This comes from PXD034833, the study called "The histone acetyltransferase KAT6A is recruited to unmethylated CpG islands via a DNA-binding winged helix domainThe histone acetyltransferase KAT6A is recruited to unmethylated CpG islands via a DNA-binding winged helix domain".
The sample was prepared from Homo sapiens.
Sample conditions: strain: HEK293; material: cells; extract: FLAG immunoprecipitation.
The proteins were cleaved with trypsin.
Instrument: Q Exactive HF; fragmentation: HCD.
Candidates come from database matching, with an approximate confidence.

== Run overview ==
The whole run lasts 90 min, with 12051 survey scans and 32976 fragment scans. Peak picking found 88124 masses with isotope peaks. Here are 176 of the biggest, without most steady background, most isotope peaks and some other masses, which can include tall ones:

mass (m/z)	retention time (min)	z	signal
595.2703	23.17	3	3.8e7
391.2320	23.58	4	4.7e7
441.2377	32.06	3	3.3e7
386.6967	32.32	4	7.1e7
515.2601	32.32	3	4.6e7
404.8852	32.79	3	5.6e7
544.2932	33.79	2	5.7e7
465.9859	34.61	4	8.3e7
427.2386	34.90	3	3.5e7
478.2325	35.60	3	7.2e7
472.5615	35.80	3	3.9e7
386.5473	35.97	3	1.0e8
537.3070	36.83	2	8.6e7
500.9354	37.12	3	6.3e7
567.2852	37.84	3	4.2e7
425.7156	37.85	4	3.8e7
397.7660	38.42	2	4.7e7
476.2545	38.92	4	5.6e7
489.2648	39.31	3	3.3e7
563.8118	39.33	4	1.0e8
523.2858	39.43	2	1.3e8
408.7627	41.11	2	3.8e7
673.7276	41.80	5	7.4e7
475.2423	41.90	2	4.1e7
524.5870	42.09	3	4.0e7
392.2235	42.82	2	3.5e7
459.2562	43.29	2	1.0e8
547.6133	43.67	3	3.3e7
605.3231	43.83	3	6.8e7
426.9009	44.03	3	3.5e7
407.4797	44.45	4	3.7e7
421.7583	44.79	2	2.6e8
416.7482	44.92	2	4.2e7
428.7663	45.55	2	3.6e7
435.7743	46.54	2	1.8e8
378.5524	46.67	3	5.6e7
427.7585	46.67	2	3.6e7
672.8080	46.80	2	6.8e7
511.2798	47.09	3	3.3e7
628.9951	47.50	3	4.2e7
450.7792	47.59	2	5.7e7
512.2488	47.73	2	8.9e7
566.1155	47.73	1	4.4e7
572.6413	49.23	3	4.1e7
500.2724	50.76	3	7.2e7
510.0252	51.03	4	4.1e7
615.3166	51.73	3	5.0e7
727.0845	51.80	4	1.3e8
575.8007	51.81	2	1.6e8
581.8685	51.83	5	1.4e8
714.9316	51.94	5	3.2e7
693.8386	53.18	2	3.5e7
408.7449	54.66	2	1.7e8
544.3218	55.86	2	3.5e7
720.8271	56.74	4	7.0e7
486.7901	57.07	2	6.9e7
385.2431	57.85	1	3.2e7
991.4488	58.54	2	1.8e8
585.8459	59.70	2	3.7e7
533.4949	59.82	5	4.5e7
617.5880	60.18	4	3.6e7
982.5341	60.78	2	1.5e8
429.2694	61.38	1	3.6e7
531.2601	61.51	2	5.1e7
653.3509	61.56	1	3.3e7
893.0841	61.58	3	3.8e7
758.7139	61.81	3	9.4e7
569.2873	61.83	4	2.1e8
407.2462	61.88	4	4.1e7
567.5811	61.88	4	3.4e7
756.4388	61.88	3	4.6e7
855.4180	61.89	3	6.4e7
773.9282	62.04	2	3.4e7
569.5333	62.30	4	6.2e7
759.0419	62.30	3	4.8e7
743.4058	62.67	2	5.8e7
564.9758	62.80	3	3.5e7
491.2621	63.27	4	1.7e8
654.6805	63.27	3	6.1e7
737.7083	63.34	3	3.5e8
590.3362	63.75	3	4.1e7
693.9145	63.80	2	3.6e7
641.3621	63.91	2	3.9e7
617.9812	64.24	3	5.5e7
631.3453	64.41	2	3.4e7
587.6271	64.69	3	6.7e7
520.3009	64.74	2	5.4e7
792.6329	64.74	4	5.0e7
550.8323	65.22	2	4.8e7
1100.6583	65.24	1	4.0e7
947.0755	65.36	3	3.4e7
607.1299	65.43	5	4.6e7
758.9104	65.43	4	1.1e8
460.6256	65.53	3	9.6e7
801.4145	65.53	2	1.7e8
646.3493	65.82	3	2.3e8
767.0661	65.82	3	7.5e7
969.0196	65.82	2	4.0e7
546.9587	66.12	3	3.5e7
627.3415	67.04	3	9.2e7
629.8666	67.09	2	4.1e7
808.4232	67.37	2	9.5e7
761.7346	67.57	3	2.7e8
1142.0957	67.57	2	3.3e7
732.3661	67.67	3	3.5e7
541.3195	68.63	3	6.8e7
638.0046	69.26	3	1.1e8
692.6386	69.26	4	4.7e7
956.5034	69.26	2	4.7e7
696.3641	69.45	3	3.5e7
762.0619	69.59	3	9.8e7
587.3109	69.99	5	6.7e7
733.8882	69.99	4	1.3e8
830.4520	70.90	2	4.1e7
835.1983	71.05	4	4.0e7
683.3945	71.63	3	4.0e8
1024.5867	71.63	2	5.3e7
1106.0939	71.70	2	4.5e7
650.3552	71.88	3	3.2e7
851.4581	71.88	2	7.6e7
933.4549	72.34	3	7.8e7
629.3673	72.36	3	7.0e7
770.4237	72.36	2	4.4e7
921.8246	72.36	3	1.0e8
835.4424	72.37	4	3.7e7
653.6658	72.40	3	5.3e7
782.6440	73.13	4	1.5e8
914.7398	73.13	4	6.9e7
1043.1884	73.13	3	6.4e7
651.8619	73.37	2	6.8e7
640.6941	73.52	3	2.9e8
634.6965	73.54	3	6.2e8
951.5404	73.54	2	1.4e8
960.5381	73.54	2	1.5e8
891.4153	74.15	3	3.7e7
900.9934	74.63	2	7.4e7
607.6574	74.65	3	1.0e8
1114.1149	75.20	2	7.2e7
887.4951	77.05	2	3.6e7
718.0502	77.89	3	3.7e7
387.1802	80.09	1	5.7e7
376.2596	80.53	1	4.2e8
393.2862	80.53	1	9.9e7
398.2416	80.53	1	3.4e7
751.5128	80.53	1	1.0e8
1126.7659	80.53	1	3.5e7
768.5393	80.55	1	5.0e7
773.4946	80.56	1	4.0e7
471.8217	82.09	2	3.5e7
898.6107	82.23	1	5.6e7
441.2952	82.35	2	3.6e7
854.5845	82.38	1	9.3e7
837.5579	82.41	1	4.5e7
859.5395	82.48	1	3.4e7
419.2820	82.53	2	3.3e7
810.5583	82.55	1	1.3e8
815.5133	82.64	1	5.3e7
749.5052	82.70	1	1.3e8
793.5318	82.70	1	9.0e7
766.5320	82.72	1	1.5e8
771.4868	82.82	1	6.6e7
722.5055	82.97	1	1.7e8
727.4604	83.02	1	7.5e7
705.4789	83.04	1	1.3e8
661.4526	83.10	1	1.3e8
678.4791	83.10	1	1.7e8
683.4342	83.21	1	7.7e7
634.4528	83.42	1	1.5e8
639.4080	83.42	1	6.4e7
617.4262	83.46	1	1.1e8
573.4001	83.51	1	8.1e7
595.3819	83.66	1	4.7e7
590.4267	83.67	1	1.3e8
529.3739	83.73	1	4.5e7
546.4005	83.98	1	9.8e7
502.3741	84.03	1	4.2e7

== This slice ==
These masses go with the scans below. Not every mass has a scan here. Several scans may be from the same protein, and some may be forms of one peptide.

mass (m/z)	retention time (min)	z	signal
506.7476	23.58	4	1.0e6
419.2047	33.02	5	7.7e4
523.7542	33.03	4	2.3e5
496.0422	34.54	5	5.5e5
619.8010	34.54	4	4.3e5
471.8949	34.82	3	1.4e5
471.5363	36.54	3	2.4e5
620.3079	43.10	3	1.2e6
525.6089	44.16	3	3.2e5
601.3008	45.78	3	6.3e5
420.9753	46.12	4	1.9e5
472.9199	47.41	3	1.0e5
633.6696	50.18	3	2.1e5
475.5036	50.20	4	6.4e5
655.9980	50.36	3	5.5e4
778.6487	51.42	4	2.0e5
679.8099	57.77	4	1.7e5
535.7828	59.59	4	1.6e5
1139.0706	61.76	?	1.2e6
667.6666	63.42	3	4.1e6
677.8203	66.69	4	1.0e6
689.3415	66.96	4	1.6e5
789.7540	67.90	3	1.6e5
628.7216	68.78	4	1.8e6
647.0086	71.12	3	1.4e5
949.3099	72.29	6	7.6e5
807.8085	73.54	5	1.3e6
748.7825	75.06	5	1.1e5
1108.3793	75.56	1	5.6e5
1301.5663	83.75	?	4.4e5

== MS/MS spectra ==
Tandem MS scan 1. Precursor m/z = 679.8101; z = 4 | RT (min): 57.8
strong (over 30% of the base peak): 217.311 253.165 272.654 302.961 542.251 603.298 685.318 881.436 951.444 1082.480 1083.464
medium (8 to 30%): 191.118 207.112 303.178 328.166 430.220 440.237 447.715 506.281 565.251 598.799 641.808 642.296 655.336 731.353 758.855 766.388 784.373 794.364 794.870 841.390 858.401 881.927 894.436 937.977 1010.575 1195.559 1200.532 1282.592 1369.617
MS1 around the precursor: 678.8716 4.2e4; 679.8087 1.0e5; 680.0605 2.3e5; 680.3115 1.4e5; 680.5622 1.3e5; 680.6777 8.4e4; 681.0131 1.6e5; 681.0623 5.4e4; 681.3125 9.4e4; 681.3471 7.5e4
ID: LRC[Carbamidomethyl]PQEGC[Carbamidomethyl]GAAFSSLMGYQYHQR
Estimated confidence: 0.99
From: Zinc finger protein 512B (ZNF512B, Q96KM6)
Peaks accounted for: b2-NH3 = 253.165, y2 = 303.178, b5++ = 328.166, b3 = 430.220, y3 = 440.237, y6++ = 447.715, internal RC[Carbamidomethyl]PQ = 542.251, b10++ = 565.251, y4 = 603.298, y10++ = 641.808, b5 = 655.336, y11++ = 685.318, y5 = 731.353, y12++ = 758.855, b6 = 784.373, y13++ = 794.364, y13++ M+1 = 794.870, b7 = 841.390, y15++ = 858.401, y6 = 894.436, y7 = 951.444, y8 = 1082.480, y9 = 1195.559, b11 = 1200.532, y10 = 1282.592, y11 = 1369.617

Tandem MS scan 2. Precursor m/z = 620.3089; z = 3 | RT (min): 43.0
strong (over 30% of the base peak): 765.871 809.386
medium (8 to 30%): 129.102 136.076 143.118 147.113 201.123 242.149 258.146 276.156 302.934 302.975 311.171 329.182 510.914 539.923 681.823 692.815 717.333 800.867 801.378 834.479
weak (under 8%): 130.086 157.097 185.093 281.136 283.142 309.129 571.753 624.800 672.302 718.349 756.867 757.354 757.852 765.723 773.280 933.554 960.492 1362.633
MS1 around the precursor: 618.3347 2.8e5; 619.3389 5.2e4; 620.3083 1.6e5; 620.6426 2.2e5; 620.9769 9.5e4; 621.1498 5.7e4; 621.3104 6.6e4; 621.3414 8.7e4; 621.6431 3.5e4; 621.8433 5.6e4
ID: AGLSPANC[Carbamidomethyl]QSDRVNLEK
Estimated confidence: 0.99
From: Ribosome biogenesis protein BMS1 homolog (BMS1, Q14692)
Peaks accounted for: y1-H2O = 129.102, y1-NH3 = 130.086, y1 = 147.113, internal SP-CO = 157.097, internal SP = 185.093, internal LS = 201.123, b3 = 242.149, y2-H2O = 258.146, y2 = 276.156, internal PAN = 283.142, b4-H2O = 311.171, b4 = 329.182, y14+++ = 539.923, y10++ = 624.800, y11++ = 681.823, y12++ = 717.333, y13-H2O++ = 756.867, y13-NH3++ = 757.354, y13-NH3++ M+1 = 757.852, y13++ = 765.871, y14-NH3++ = 800.867, y14++ = 809.386, y8 = 960.492, y11 = 1362.633

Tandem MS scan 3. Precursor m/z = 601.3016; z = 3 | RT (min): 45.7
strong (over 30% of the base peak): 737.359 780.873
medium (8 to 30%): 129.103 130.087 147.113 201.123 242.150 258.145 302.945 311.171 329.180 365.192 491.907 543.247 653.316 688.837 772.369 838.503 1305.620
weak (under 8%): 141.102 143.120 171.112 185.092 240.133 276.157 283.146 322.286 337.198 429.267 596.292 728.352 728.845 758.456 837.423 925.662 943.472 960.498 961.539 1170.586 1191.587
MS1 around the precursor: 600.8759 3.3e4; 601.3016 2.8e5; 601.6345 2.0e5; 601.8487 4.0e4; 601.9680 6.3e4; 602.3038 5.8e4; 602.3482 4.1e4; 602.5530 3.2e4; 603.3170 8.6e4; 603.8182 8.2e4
Against scan 2, this peptide measures about 57.02 Da lighter. Shared peaks include that scan's b3, b4, y1, y2 and y8. Shifted by that mass, divided by the ion's charge: that scan's y10++ to 596.292, y11 to 1305.620, y11++ to 653.316, y12++ to 688.837, y13++ to 737.359.
ID: AGLSPANCQSDRVNLEK
Estimated confidence: 0.99
From: Ribosome biogenesis protein BMS1 homolog (BMS1, Q14692)
Peaks accounted for: y1-H2O = 129.103, y1-NH3 = 130.087, internal GL-CO = 143.120, y1 = 147.113, internal GL = 171.112, internal SP = 185.092, internal LS = 201.123, b3 = 242.150, y2-H2O = 258.145, y2 = 276.157, b4-H2O = 311.171, b4 = 329.180, y10++ = 596.292, y11++ = 653.316, y12++ = 688.837, y13-H2O++ = 728.352, y13-NH3++ = 728.845, y13++ = 737.359, y6 = 758.456, y14-NH3++ = 772.369, y14++ = 780.873, y15++ = 837.423, y8-NH3 = 943.472, y8 = 960.498, y10 = 1191.587, y11 = 1305.620

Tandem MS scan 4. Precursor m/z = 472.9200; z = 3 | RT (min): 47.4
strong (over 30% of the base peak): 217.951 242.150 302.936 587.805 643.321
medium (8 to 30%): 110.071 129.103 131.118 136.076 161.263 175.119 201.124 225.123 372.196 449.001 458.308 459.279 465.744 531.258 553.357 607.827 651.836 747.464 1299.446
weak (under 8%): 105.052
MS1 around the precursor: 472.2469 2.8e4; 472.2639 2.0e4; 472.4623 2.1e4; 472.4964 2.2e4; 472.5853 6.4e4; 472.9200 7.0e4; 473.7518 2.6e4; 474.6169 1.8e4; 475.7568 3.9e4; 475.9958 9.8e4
ID: IQLMQEVDRQR via the M+1 peak
Estimated confidence: 0.99
From: Histone-lysine N-methyltransferase 2C (KMT2C, Q8NEZ4)
Peaks accounted for: y1 = 175.119, b2-NH3 = 225.123, b2 = 242.150, y3 = 459.279, y7++ = 465.744, y8++ = 531.258, y9++ = 587.805, y10-NH3++ = 643.321, y10++ = 651.836

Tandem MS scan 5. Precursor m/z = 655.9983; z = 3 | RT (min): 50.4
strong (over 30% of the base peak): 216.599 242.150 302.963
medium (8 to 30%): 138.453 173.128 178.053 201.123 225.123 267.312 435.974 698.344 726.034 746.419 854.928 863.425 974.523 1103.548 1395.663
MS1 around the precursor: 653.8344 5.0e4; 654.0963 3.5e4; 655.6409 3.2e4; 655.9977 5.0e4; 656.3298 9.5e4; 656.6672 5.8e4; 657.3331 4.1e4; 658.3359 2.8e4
ID: LQESIEYEDLGKNNSVK
Estimated confidence: 0.90
From: General transcription factor IIH subunit 1 (GTF2H1, P32780)
Peaks accounted for: b2-NH3 = 225.123, b2 = 242.150, y12++ = 698.344, y7 = 746.419, b7 = 863.425, y9 = 974.523, y10 = 1103.548, y12 = 1395.663

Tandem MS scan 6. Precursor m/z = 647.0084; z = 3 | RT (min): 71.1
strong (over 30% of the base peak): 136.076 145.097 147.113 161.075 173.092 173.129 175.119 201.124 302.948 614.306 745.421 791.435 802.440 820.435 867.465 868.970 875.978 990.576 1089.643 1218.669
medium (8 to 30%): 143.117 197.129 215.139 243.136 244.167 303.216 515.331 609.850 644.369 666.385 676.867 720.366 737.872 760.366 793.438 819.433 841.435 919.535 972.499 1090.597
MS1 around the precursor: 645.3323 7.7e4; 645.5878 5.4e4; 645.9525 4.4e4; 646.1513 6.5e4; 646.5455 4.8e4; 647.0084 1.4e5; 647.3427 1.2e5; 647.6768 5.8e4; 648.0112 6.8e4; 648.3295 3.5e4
ID: GMFNSALEVAKFEGAVIR
Estimated confidence: 0.99
From: Ribosome biogenesis protein BMS1 homolog (BMS1, Q14692)
Peaks accounted for: a2 = 161.075, y1 = 175.119, y5 = 515.331, y11++ = 609.850, y6 = 644.369, y12++ = 666.385, y14++ = 745.421, y7 = 791.435, y15-H2O++ = 793.438, y15++ = 802.440, y16-NH3++ = 867.465, y16++ = 875.978, y8 = 919.535, y9 = 990.576, y10 = 1089.643, y11 = 1218.669

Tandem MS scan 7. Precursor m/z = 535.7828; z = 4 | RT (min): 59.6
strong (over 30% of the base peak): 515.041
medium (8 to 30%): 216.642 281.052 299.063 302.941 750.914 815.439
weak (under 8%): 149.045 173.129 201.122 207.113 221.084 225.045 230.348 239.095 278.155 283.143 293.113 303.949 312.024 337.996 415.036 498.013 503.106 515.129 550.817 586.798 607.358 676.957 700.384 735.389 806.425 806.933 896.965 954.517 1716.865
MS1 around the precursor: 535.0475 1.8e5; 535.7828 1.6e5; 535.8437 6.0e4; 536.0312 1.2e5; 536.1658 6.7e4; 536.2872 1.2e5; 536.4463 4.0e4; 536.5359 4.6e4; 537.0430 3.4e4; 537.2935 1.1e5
ID: LSFYETGEIPRKNLDVMK
Estimated confidence: 0.90
From: Nucleolar protein 56 (NOP56, O00567)
Peaks accounted for: a2 = 173.129, b2 = 201.122, y2 = 278.155, y9++ = 550.817, y10++ = 607.358, y12++ = 700.384, y13++ = 750.914, y14-H2O++ = 806.425, y14-NH3++ = 806.933, y14++ = 815.439, y15++ = 896.965

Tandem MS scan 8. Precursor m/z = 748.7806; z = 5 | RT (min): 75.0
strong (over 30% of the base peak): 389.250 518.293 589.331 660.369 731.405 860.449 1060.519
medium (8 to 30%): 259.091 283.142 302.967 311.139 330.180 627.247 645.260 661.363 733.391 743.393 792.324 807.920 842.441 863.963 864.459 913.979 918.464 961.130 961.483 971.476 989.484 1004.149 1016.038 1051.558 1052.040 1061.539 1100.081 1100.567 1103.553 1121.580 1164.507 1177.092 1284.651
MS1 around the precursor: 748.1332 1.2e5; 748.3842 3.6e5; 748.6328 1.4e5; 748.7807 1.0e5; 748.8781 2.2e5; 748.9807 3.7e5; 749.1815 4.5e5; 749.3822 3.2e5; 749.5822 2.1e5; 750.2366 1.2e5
ID: LSFYETGEIPRKNLDVMKEAMVQAEEAAAEITR
Estimated confidence: 0.90
From: Nucleolar protein 56 (NOP56, O00567)
Peaks accounted for: internal EE = 259.091, internal FY-CO = 283.142, internal FY = 311.139, b3-H2O = 330.180, y3 = 389.250, y4 = 518.293, y5 = 589.331, y6 = 660.369, y7 = 731.405, y8-H2O = 842.441, y8 = 860.449, y9-H2O = 971.476, y9 = 989.484, y10 = 1060.519, b18++ = 1061.539

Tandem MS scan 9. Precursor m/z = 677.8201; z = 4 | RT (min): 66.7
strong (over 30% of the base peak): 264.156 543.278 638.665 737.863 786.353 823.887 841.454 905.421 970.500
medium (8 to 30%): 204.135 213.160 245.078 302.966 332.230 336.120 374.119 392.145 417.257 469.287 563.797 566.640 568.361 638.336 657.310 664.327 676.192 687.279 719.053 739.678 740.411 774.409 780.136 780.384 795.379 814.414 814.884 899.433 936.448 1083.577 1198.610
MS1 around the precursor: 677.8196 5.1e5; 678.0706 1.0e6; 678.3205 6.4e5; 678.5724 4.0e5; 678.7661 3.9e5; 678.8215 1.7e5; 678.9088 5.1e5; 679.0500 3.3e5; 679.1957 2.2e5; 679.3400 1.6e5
ID: VLAEDEELYGDFEDLETGDVHKGK
Estimated confidence: 0.99
From: Ribosome biogenesis protein BMS1 homolog (BMS1, Q14692)
Peaks accounted for: y2 = 204.135, b2 = 213.160, internal ED = 245.078, y3 = 332.230, internal YGD = 336.120, internal EDE = 374.119, internal DFE = 392.145, y4 = 469.287, y5 = 568.361, b6 = 657.310, y12++ = 664.327, y13++ = 737.863, y7 = 740.411, b7 = 786.353, y14++ = 795.379, y15-H2O++ = 814.884, y15++ = 823.887, y8 = 841.454, b8 = 899.433, y16++ = 905.421, y9 = 970.500, y10 = 1083.577, y11 = 1198.610

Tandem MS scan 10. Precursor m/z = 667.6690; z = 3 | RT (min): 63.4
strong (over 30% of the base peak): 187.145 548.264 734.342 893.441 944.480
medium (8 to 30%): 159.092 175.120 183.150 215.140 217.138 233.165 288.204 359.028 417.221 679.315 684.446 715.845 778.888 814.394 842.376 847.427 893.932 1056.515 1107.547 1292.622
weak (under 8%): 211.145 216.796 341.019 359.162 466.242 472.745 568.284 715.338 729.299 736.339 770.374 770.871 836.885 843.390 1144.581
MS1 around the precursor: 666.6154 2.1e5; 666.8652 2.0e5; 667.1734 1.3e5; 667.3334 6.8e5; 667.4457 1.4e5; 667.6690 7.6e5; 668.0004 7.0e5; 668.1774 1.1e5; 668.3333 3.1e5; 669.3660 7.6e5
ID: TLLDQHGQYPIWMNQR via the M+1 peak
Estimated confidence: 0.90
From: Protein LLP homolog (LLPH, Q9BRT6)
Peaks accounted for: Imm-W = 159.092, y1 = 175.120, internal PI-CO = 183.150, a2 = 187.145, internal PI = 211.145, b2 = 215.140, y5-NH3++ = 359.162, y3 = 417.221, y7++ = 472.745, y4 = 548.264, b10-H2O++ = 568.284, y5 = 734.342, y13++ = 836.885, y6 = 847.427, y7 = 944.480, b9 = 1056.515, y8 = 1107.547, y10 = 1292.622

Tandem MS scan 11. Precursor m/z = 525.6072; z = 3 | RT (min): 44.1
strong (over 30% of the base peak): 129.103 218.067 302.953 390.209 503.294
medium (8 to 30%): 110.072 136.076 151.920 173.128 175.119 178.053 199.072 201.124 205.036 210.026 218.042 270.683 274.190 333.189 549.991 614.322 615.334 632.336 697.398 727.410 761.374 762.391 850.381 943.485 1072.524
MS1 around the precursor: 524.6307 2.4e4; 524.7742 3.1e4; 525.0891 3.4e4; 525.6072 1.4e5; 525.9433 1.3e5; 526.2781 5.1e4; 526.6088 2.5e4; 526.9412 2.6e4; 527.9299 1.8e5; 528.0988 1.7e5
ID: KLNSGGGLSEELGSAR
Estimated confidence: 0.99
From: Histone-lysine N-methyltransferase EHMT2 (EHMT2, Q96KQ7)
Peaks accounted for: internal LS-CO = 173.128, y1 = 175.119, internal LS = 201.124, y3 = 333.189, y4 = 390.209, y5 = 503.294, b7 = 614.322, y6 = 632.336, b8 = 727.410, y7 = 761.374, b10 = 943.485, b11 = 1072.524

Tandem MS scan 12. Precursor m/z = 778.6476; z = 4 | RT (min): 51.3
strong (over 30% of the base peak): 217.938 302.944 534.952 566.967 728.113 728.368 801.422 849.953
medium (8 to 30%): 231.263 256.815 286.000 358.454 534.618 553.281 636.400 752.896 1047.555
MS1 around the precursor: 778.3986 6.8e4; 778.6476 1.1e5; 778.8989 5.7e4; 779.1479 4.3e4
ID: LLSMPGAQGAAAAGSEPPPATTSPEGQPKVHR via the M+1 peak
Estimated confidence: 0.60
From: Histone-lysine N-methyltransferase EHMT2 (EHMT2, Q96KQ7), if the peptide is right
Peaks accounted for: y15+++ = 534.618, y15+++ M+1 = 534.952, y16+++ = 566.967, y5 = 636.400, y14++ = 752.896, y15++ = 801.422, y16++ = 849.953, y9 = 1047.555

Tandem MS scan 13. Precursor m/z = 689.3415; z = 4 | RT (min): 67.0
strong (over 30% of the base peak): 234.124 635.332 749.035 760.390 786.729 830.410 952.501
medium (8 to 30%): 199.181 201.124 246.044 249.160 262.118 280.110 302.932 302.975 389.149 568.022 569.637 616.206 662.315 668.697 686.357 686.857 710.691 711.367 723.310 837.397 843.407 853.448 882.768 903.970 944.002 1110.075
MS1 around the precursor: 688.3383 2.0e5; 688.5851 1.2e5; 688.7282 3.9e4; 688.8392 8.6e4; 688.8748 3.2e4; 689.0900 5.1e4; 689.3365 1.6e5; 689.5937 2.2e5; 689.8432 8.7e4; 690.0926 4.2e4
ID: IDC[Carbamidomethyl]FSEVPTSVFGEKLREQVEER
Estimated confidence: 0.90
From: Nucleolar protein 56 (NOP56, O00567)
Peaks accounted for: a2 = 201.124, b3 = 389.149, y16+++ = 635.332, y11++ = 686.857, y18+++ = 711.367, y12++ = 760.390, y14++ = 853.448, y15++ = 903.970, y16-NH3++ = 944.002, y16++ = 952.501, y19++ = 1110.075

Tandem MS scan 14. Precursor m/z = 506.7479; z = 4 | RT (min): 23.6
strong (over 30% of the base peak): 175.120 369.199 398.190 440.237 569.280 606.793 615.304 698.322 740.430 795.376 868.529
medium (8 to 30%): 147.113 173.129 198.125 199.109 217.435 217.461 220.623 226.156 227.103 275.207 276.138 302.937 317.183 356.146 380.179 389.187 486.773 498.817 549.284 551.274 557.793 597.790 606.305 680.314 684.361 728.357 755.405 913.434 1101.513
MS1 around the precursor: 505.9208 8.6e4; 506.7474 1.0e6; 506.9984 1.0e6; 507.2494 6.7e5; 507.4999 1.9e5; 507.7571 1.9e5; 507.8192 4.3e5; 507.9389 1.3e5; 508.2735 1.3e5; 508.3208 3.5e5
ID: KSTPKEETVNDPEEAGHR
Estimated confidence: 0.90
From: Nucleolar protein 56 (NOP56, O00567)
Peaks accounted for: y1 = 175.120, b2-H2O = 198.125, b2-NH3 = 199.109, y4++ = 220.623, internal PK = 226.156, internal PE = 227.103, y5-H2O++ = 276.138, b3 = 317.183, internal PEE = 356.146, y3 = 369.199, y7-H2O++ = 389.187, y7++ = 398.190, y4 = 440.237, b10-NH3++ = 549.284, y5-H2O = 551.274, b10++ = 557.793, y5 = 569.280, b11-H2O++ = 606.305, b11-NH3++ = 606.793, b11++ = 615.304, y6-H2O = 680.314, internal PKEETV = 684.361, y6 = 698.322, b13++ = 728.357, y7 = 795.376

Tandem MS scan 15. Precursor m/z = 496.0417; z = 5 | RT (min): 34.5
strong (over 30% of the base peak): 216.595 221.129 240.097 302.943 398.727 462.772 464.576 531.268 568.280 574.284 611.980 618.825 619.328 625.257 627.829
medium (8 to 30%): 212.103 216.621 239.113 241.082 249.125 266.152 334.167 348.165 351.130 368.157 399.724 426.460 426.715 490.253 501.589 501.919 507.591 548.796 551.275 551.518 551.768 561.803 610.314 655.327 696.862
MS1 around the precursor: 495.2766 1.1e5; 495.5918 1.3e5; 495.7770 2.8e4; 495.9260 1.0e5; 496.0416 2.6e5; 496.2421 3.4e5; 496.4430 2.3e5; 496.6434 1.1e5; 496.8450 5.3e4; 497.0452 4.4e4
ID: QQQEELEAEHGTGDKPAAPRER
Estimated confidence: 0.90
From: Bystin (BYSL, Q13895)
Peaks accounted for: b2-H2O = 239.113, b2-NH3 = 240.097, y7+++ = 266.152, b3-NH3 = 368.157, y7++ = 398.727, y8++ = 462.772, y13+++ = 464.576, y14+++ = 507.591, y15+++ = 531.268, y10++ = 548.796, y16+++ = 574.284, y17+++ = 611.980, y12-H2O++ = 618.825, y12-H2O++ M+1 = 619.328, b5-H2O = 625.257, y12++ = 627.829

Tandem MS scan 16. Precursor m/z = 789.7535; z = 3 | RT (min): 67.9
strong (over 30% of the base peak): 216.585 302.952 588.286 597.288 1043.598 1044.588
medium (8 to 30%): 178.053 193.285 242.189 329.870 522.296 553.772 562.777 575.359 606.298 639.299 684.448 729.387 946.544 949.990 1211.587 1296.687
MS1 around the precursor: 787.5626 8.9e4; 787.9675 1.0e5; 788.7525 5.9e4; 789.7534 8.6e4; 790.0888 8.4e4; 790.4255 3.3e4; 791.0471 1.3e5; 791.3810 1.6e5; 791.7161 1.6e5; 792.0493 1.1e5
ID: [Acetyl]-SEPHRVQFTSLPGSLNPAFLK
Estimated confidence: 0.90
From: Ubinuclein-1 (UBN1, Q9NPG3)
Peaks accounted for: y2-H2O = 242.189, y10++ = 522.296, b9-H2O++ = 553.772, b9++ = 562.777, y5 = 575.359, b10-H2O++ = 597.288, b10++ = 606.298, y9 = 946.544, y10 = 1043.598, b10 = 1211.587

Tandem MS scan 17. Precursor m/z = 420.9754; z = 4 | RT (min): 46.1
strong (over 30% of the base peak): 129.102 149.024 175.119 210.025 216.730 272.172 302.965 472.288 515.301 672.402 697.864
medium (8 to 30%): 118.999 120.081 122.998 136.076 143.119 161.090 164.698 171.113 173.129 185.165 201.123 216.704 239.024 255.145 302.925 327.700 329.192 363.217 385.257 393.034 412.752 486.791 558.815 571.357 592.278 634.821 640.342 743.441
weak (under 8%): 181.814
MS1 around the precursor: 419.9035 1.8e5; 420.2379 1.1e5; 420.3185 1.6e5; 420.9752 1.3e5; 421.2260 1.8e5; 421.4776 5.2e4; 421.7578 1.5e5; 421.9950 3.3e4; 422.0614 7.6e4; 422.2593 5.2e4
ID: ASKDYSGFRGNIIPR
Estimated confidence: 0.99
From: La-related protein 4 (LARP4, Q71RC2)
Peaks accounted for: Imm-F = 120.081, Imm-Y = 136.076, y1 = 175.119, y2-NH3 = 255.145, y2 = 272.172, y3 = 385.257, y8++ = 486.791, y9++ = 515.301, y10++ = 558.815, b11++ = 592.278, y12++ = 697.864

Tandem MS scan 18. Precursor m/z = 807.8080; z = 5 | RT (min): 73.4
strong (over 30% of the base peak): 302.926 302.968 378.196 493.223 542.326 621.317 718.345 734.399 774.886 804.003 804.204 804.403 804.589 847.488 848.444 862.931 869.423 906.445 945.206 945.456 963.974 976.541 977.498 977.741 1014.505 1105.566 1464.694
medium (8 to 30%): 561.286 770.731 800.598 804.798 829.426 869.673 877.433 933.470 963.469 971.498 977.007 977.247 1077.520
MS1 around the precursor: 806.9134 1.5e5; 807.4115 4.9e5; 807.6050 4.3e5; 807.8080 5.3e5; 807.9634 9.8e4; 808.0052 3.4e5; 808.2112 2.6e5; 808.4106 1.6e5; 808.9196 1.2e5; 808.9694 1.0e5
ID: not identified

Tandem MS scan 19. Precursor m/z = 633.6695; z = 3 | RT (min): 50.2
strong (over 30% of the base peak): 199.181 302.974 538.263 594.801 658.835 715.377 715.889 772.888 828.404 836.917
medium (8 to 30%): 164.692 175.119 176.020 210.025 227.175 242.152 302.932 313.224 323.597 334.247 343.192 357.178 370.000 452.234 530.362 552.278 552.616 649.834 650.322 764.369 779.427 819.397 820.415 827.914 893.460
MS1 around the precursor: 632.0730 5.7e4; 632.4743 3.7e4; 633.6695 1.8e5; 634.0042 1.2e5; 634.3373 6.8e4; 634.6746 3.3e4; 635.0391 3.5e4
ID: LLQDLQLGDEEDARKR
Estimated confidence: 0.99
From: Ribosome biogenesis protein BMS1 homolog (BMS1, Q14692)
Peaks accounted for: y1 = 175.119, a2 = 199.181, b2 = 227.175, internal LQ = 242.152, internal LQD = 357.178, y7++ = 452.234, y4 = 530.362, y9++ = 538.263, y10++ = 594.801, y11-H2O++ = 649.834, y11-NH3++ = 650.322, y11++ = 658.835, y12++ = 715.377, y13-NH3++ = 764.369, y13++ = 772.888, y14-H2O++ = 827.914, y14-NH3++ = 828.404, y14++ = 836.917, y15++ = 893.460

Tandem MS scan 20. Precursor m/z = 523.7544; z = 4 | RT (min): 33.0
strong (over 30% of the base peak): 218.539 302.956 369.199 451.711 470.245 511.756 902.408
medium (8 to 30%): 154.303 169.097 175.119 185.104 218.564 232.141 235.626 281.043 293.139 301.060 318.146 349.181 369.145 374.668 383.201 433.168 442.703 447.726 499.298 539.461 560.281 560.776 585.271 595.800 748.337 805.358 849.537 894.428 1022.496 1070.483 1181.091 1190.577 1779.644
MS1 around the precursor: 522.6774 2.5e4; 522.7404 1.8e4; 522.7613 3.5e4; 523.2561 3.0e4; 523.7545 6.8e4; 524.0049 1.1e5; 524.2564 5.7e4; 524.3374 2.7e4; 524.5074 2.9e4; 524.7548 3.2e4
ID: ASALRHEEQPAPGYDTHGR
Estimated confidence: 0.99
From: Tight junction protein 1 (TJP1, Q07157)
Peaks accounted for: internal PA = 169.097, y1 = 175.119, y3++ = 185.104, y2 = 232.141, y4++ = 235.626, y5++ = 293.139, internal PGY = 318.146, y3 = 369.199, y6++ = 374.668, b7++ = 383.201, internal PGYD = 433.168, y8-H2O++ = 442.703, b8++ = 447.726, y8++ = 451.711, y4 = 470.245, b5 = 499.298, b9++ = 511.756, b10++ = 560.281, y5 = 585.271, b11++ = 595.800, y6 = 748.337, y7 = 805.358, b8 = 894.428, y8 = 902.408, b9 = 1022.496, y10 = 1070.483, b11 = 1190.577

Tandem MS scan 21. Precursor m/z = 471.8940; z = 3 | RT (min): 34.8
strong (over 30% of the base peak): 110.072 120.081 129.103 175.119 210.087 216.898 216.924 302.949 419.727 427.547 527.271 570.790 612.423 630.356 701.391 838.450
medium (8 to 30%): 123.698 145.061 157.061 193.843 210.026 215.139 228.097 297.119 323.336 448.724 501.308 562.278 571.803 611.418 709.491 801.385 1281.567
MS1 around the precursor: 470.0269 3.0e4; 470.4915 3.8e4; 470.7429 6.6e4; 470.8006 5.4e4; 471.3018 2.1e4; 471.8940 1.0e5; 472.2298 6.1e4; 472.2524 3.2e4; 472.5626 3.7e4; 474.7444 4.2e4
ID: DGTSSQHAENLVR
Estimated confidence: 0.99
From: Cytoplasmic dynein 2 intermediate chain 1 (DYNC2I1, Q8WVS4)
Peaks accounted for: Imm-H = 110.072, a2 = 145.061, y1 = 175.119, y7++ = 419.727, y4 = 501.308, y9++ = 527.271, y10-NH3++ = 562.278, y10++ = 570.790, y5 = 630.356, y6 = 701.391, y7 = 838.450

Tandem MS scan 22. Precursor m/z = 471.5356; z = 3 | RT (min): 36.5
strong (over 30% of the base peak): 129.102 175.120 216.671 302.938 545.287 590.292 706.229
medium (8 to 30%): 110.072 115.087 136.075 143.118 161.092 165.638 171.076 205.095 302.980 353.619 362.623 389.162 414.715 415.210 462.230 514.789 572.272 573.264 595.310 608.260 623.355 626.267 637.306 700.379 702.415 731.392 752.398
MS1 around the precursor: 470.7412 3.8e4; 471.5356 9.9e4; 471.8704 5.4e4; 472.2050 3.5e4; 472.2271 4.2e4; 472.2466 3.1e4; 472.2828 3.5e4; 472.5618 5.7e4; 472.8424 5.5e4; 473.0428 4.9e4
ID: unidentified

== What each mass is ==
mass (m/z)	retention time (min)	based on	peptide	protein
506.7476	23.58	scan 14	KSTPKEETVNDPEEAGHR	NOP56
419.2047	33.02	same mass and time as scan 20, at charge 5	ASALRHEEQPAPGYDTHGR	TJP1
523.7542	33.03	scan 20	ASALRHEEQPAPGYDTHGR	TJP1
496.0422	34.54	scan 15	QQQEELEAEHGTGDKPAAPRER	BYSL
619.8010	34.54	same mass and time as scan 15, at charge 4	QQQEELEAEHGTGDKPAAPRER	BYSL
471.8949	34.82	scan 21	DGTSSQHAENLVR	DYNC2I1
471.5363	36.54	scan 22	no label	-
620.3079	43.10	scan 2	AGLSPANC[Carbamidomethyl]QSDRVNLEK	BMS1
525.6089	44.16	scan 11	KLNSGGGLSEELGSAR	EHMT2
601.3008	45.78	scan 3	AGLSPANCQSDRVNLEK	BMS1
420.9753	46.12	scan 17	ASKDYSGFRGNIIPR	LARP4
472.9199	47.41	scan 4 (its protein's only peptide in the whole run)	IQLMQEVDRQR via the M+1 peak	KMT2C (rests on one peptide)
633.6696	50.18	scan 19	LLQDLQLGDEEDARKR	BMS1
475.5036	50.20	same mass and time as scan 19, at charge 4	LLQDLQLGDEEDARKR	BMS1
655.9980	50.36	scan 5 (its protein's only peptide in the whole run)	LQESIEYEDLGKNNSVK	GTF2H1 (rests on one peptide)
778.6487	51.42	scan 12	LLSMPGAQGAAAAGSEPPPATTSPEGQPKVHR via the M+1 peak (uncertain)	EHMT2, if the peptide is right
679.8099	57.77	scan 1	LRC[Carbamidomethyl]PQEGC[Carbamidomethyl]GAAFSSLMGYQYHQR	ZNF512B
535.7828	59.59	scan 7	LSFYETGEIPRKNLDVMK	NOP56
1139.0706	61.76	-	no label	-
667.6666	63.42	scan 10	TLLDQHGQYPIWMNQR via the M+1 peak	LLPH
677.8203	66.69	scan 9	VLAEDEELYGDFEDLETGDVHKGK	BMS1
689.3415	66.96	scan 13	IDC[Carbamidomethyl]FSEVPTSVFGEKLREQVEER	NOP56
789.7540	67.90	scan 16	[Acetyl]-SEPHRVQFTSLPGSLNPAFLK	UBN1
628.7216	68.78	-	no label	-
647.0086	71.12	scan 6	GMFNSALEVAKFEGAVIR	BMS1
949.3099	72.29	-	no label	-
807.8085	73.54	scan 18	no label	-
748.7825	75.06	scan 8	LSFYETGEIPRKNLDVMKEAMVQAEEAAAEITR	NOP56
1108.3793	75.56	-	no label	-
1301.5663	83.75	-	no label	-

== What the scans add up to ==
- Scans 2, 3, 6, 9 and 19: 4 peptides of Ribosome biogenesis protein BMS1 homolog (BMS1, Q14692). These scans cover residues 25-40, 549-565, 772-795 and 1045-1062 of its 1282 residues.
- Scans 7, 8, 13 and 14: 4 peptides of Nucleolar protein 56 (NOP56, O00567). These scans cover residues 382-437 and 536-553 of its 594 residues.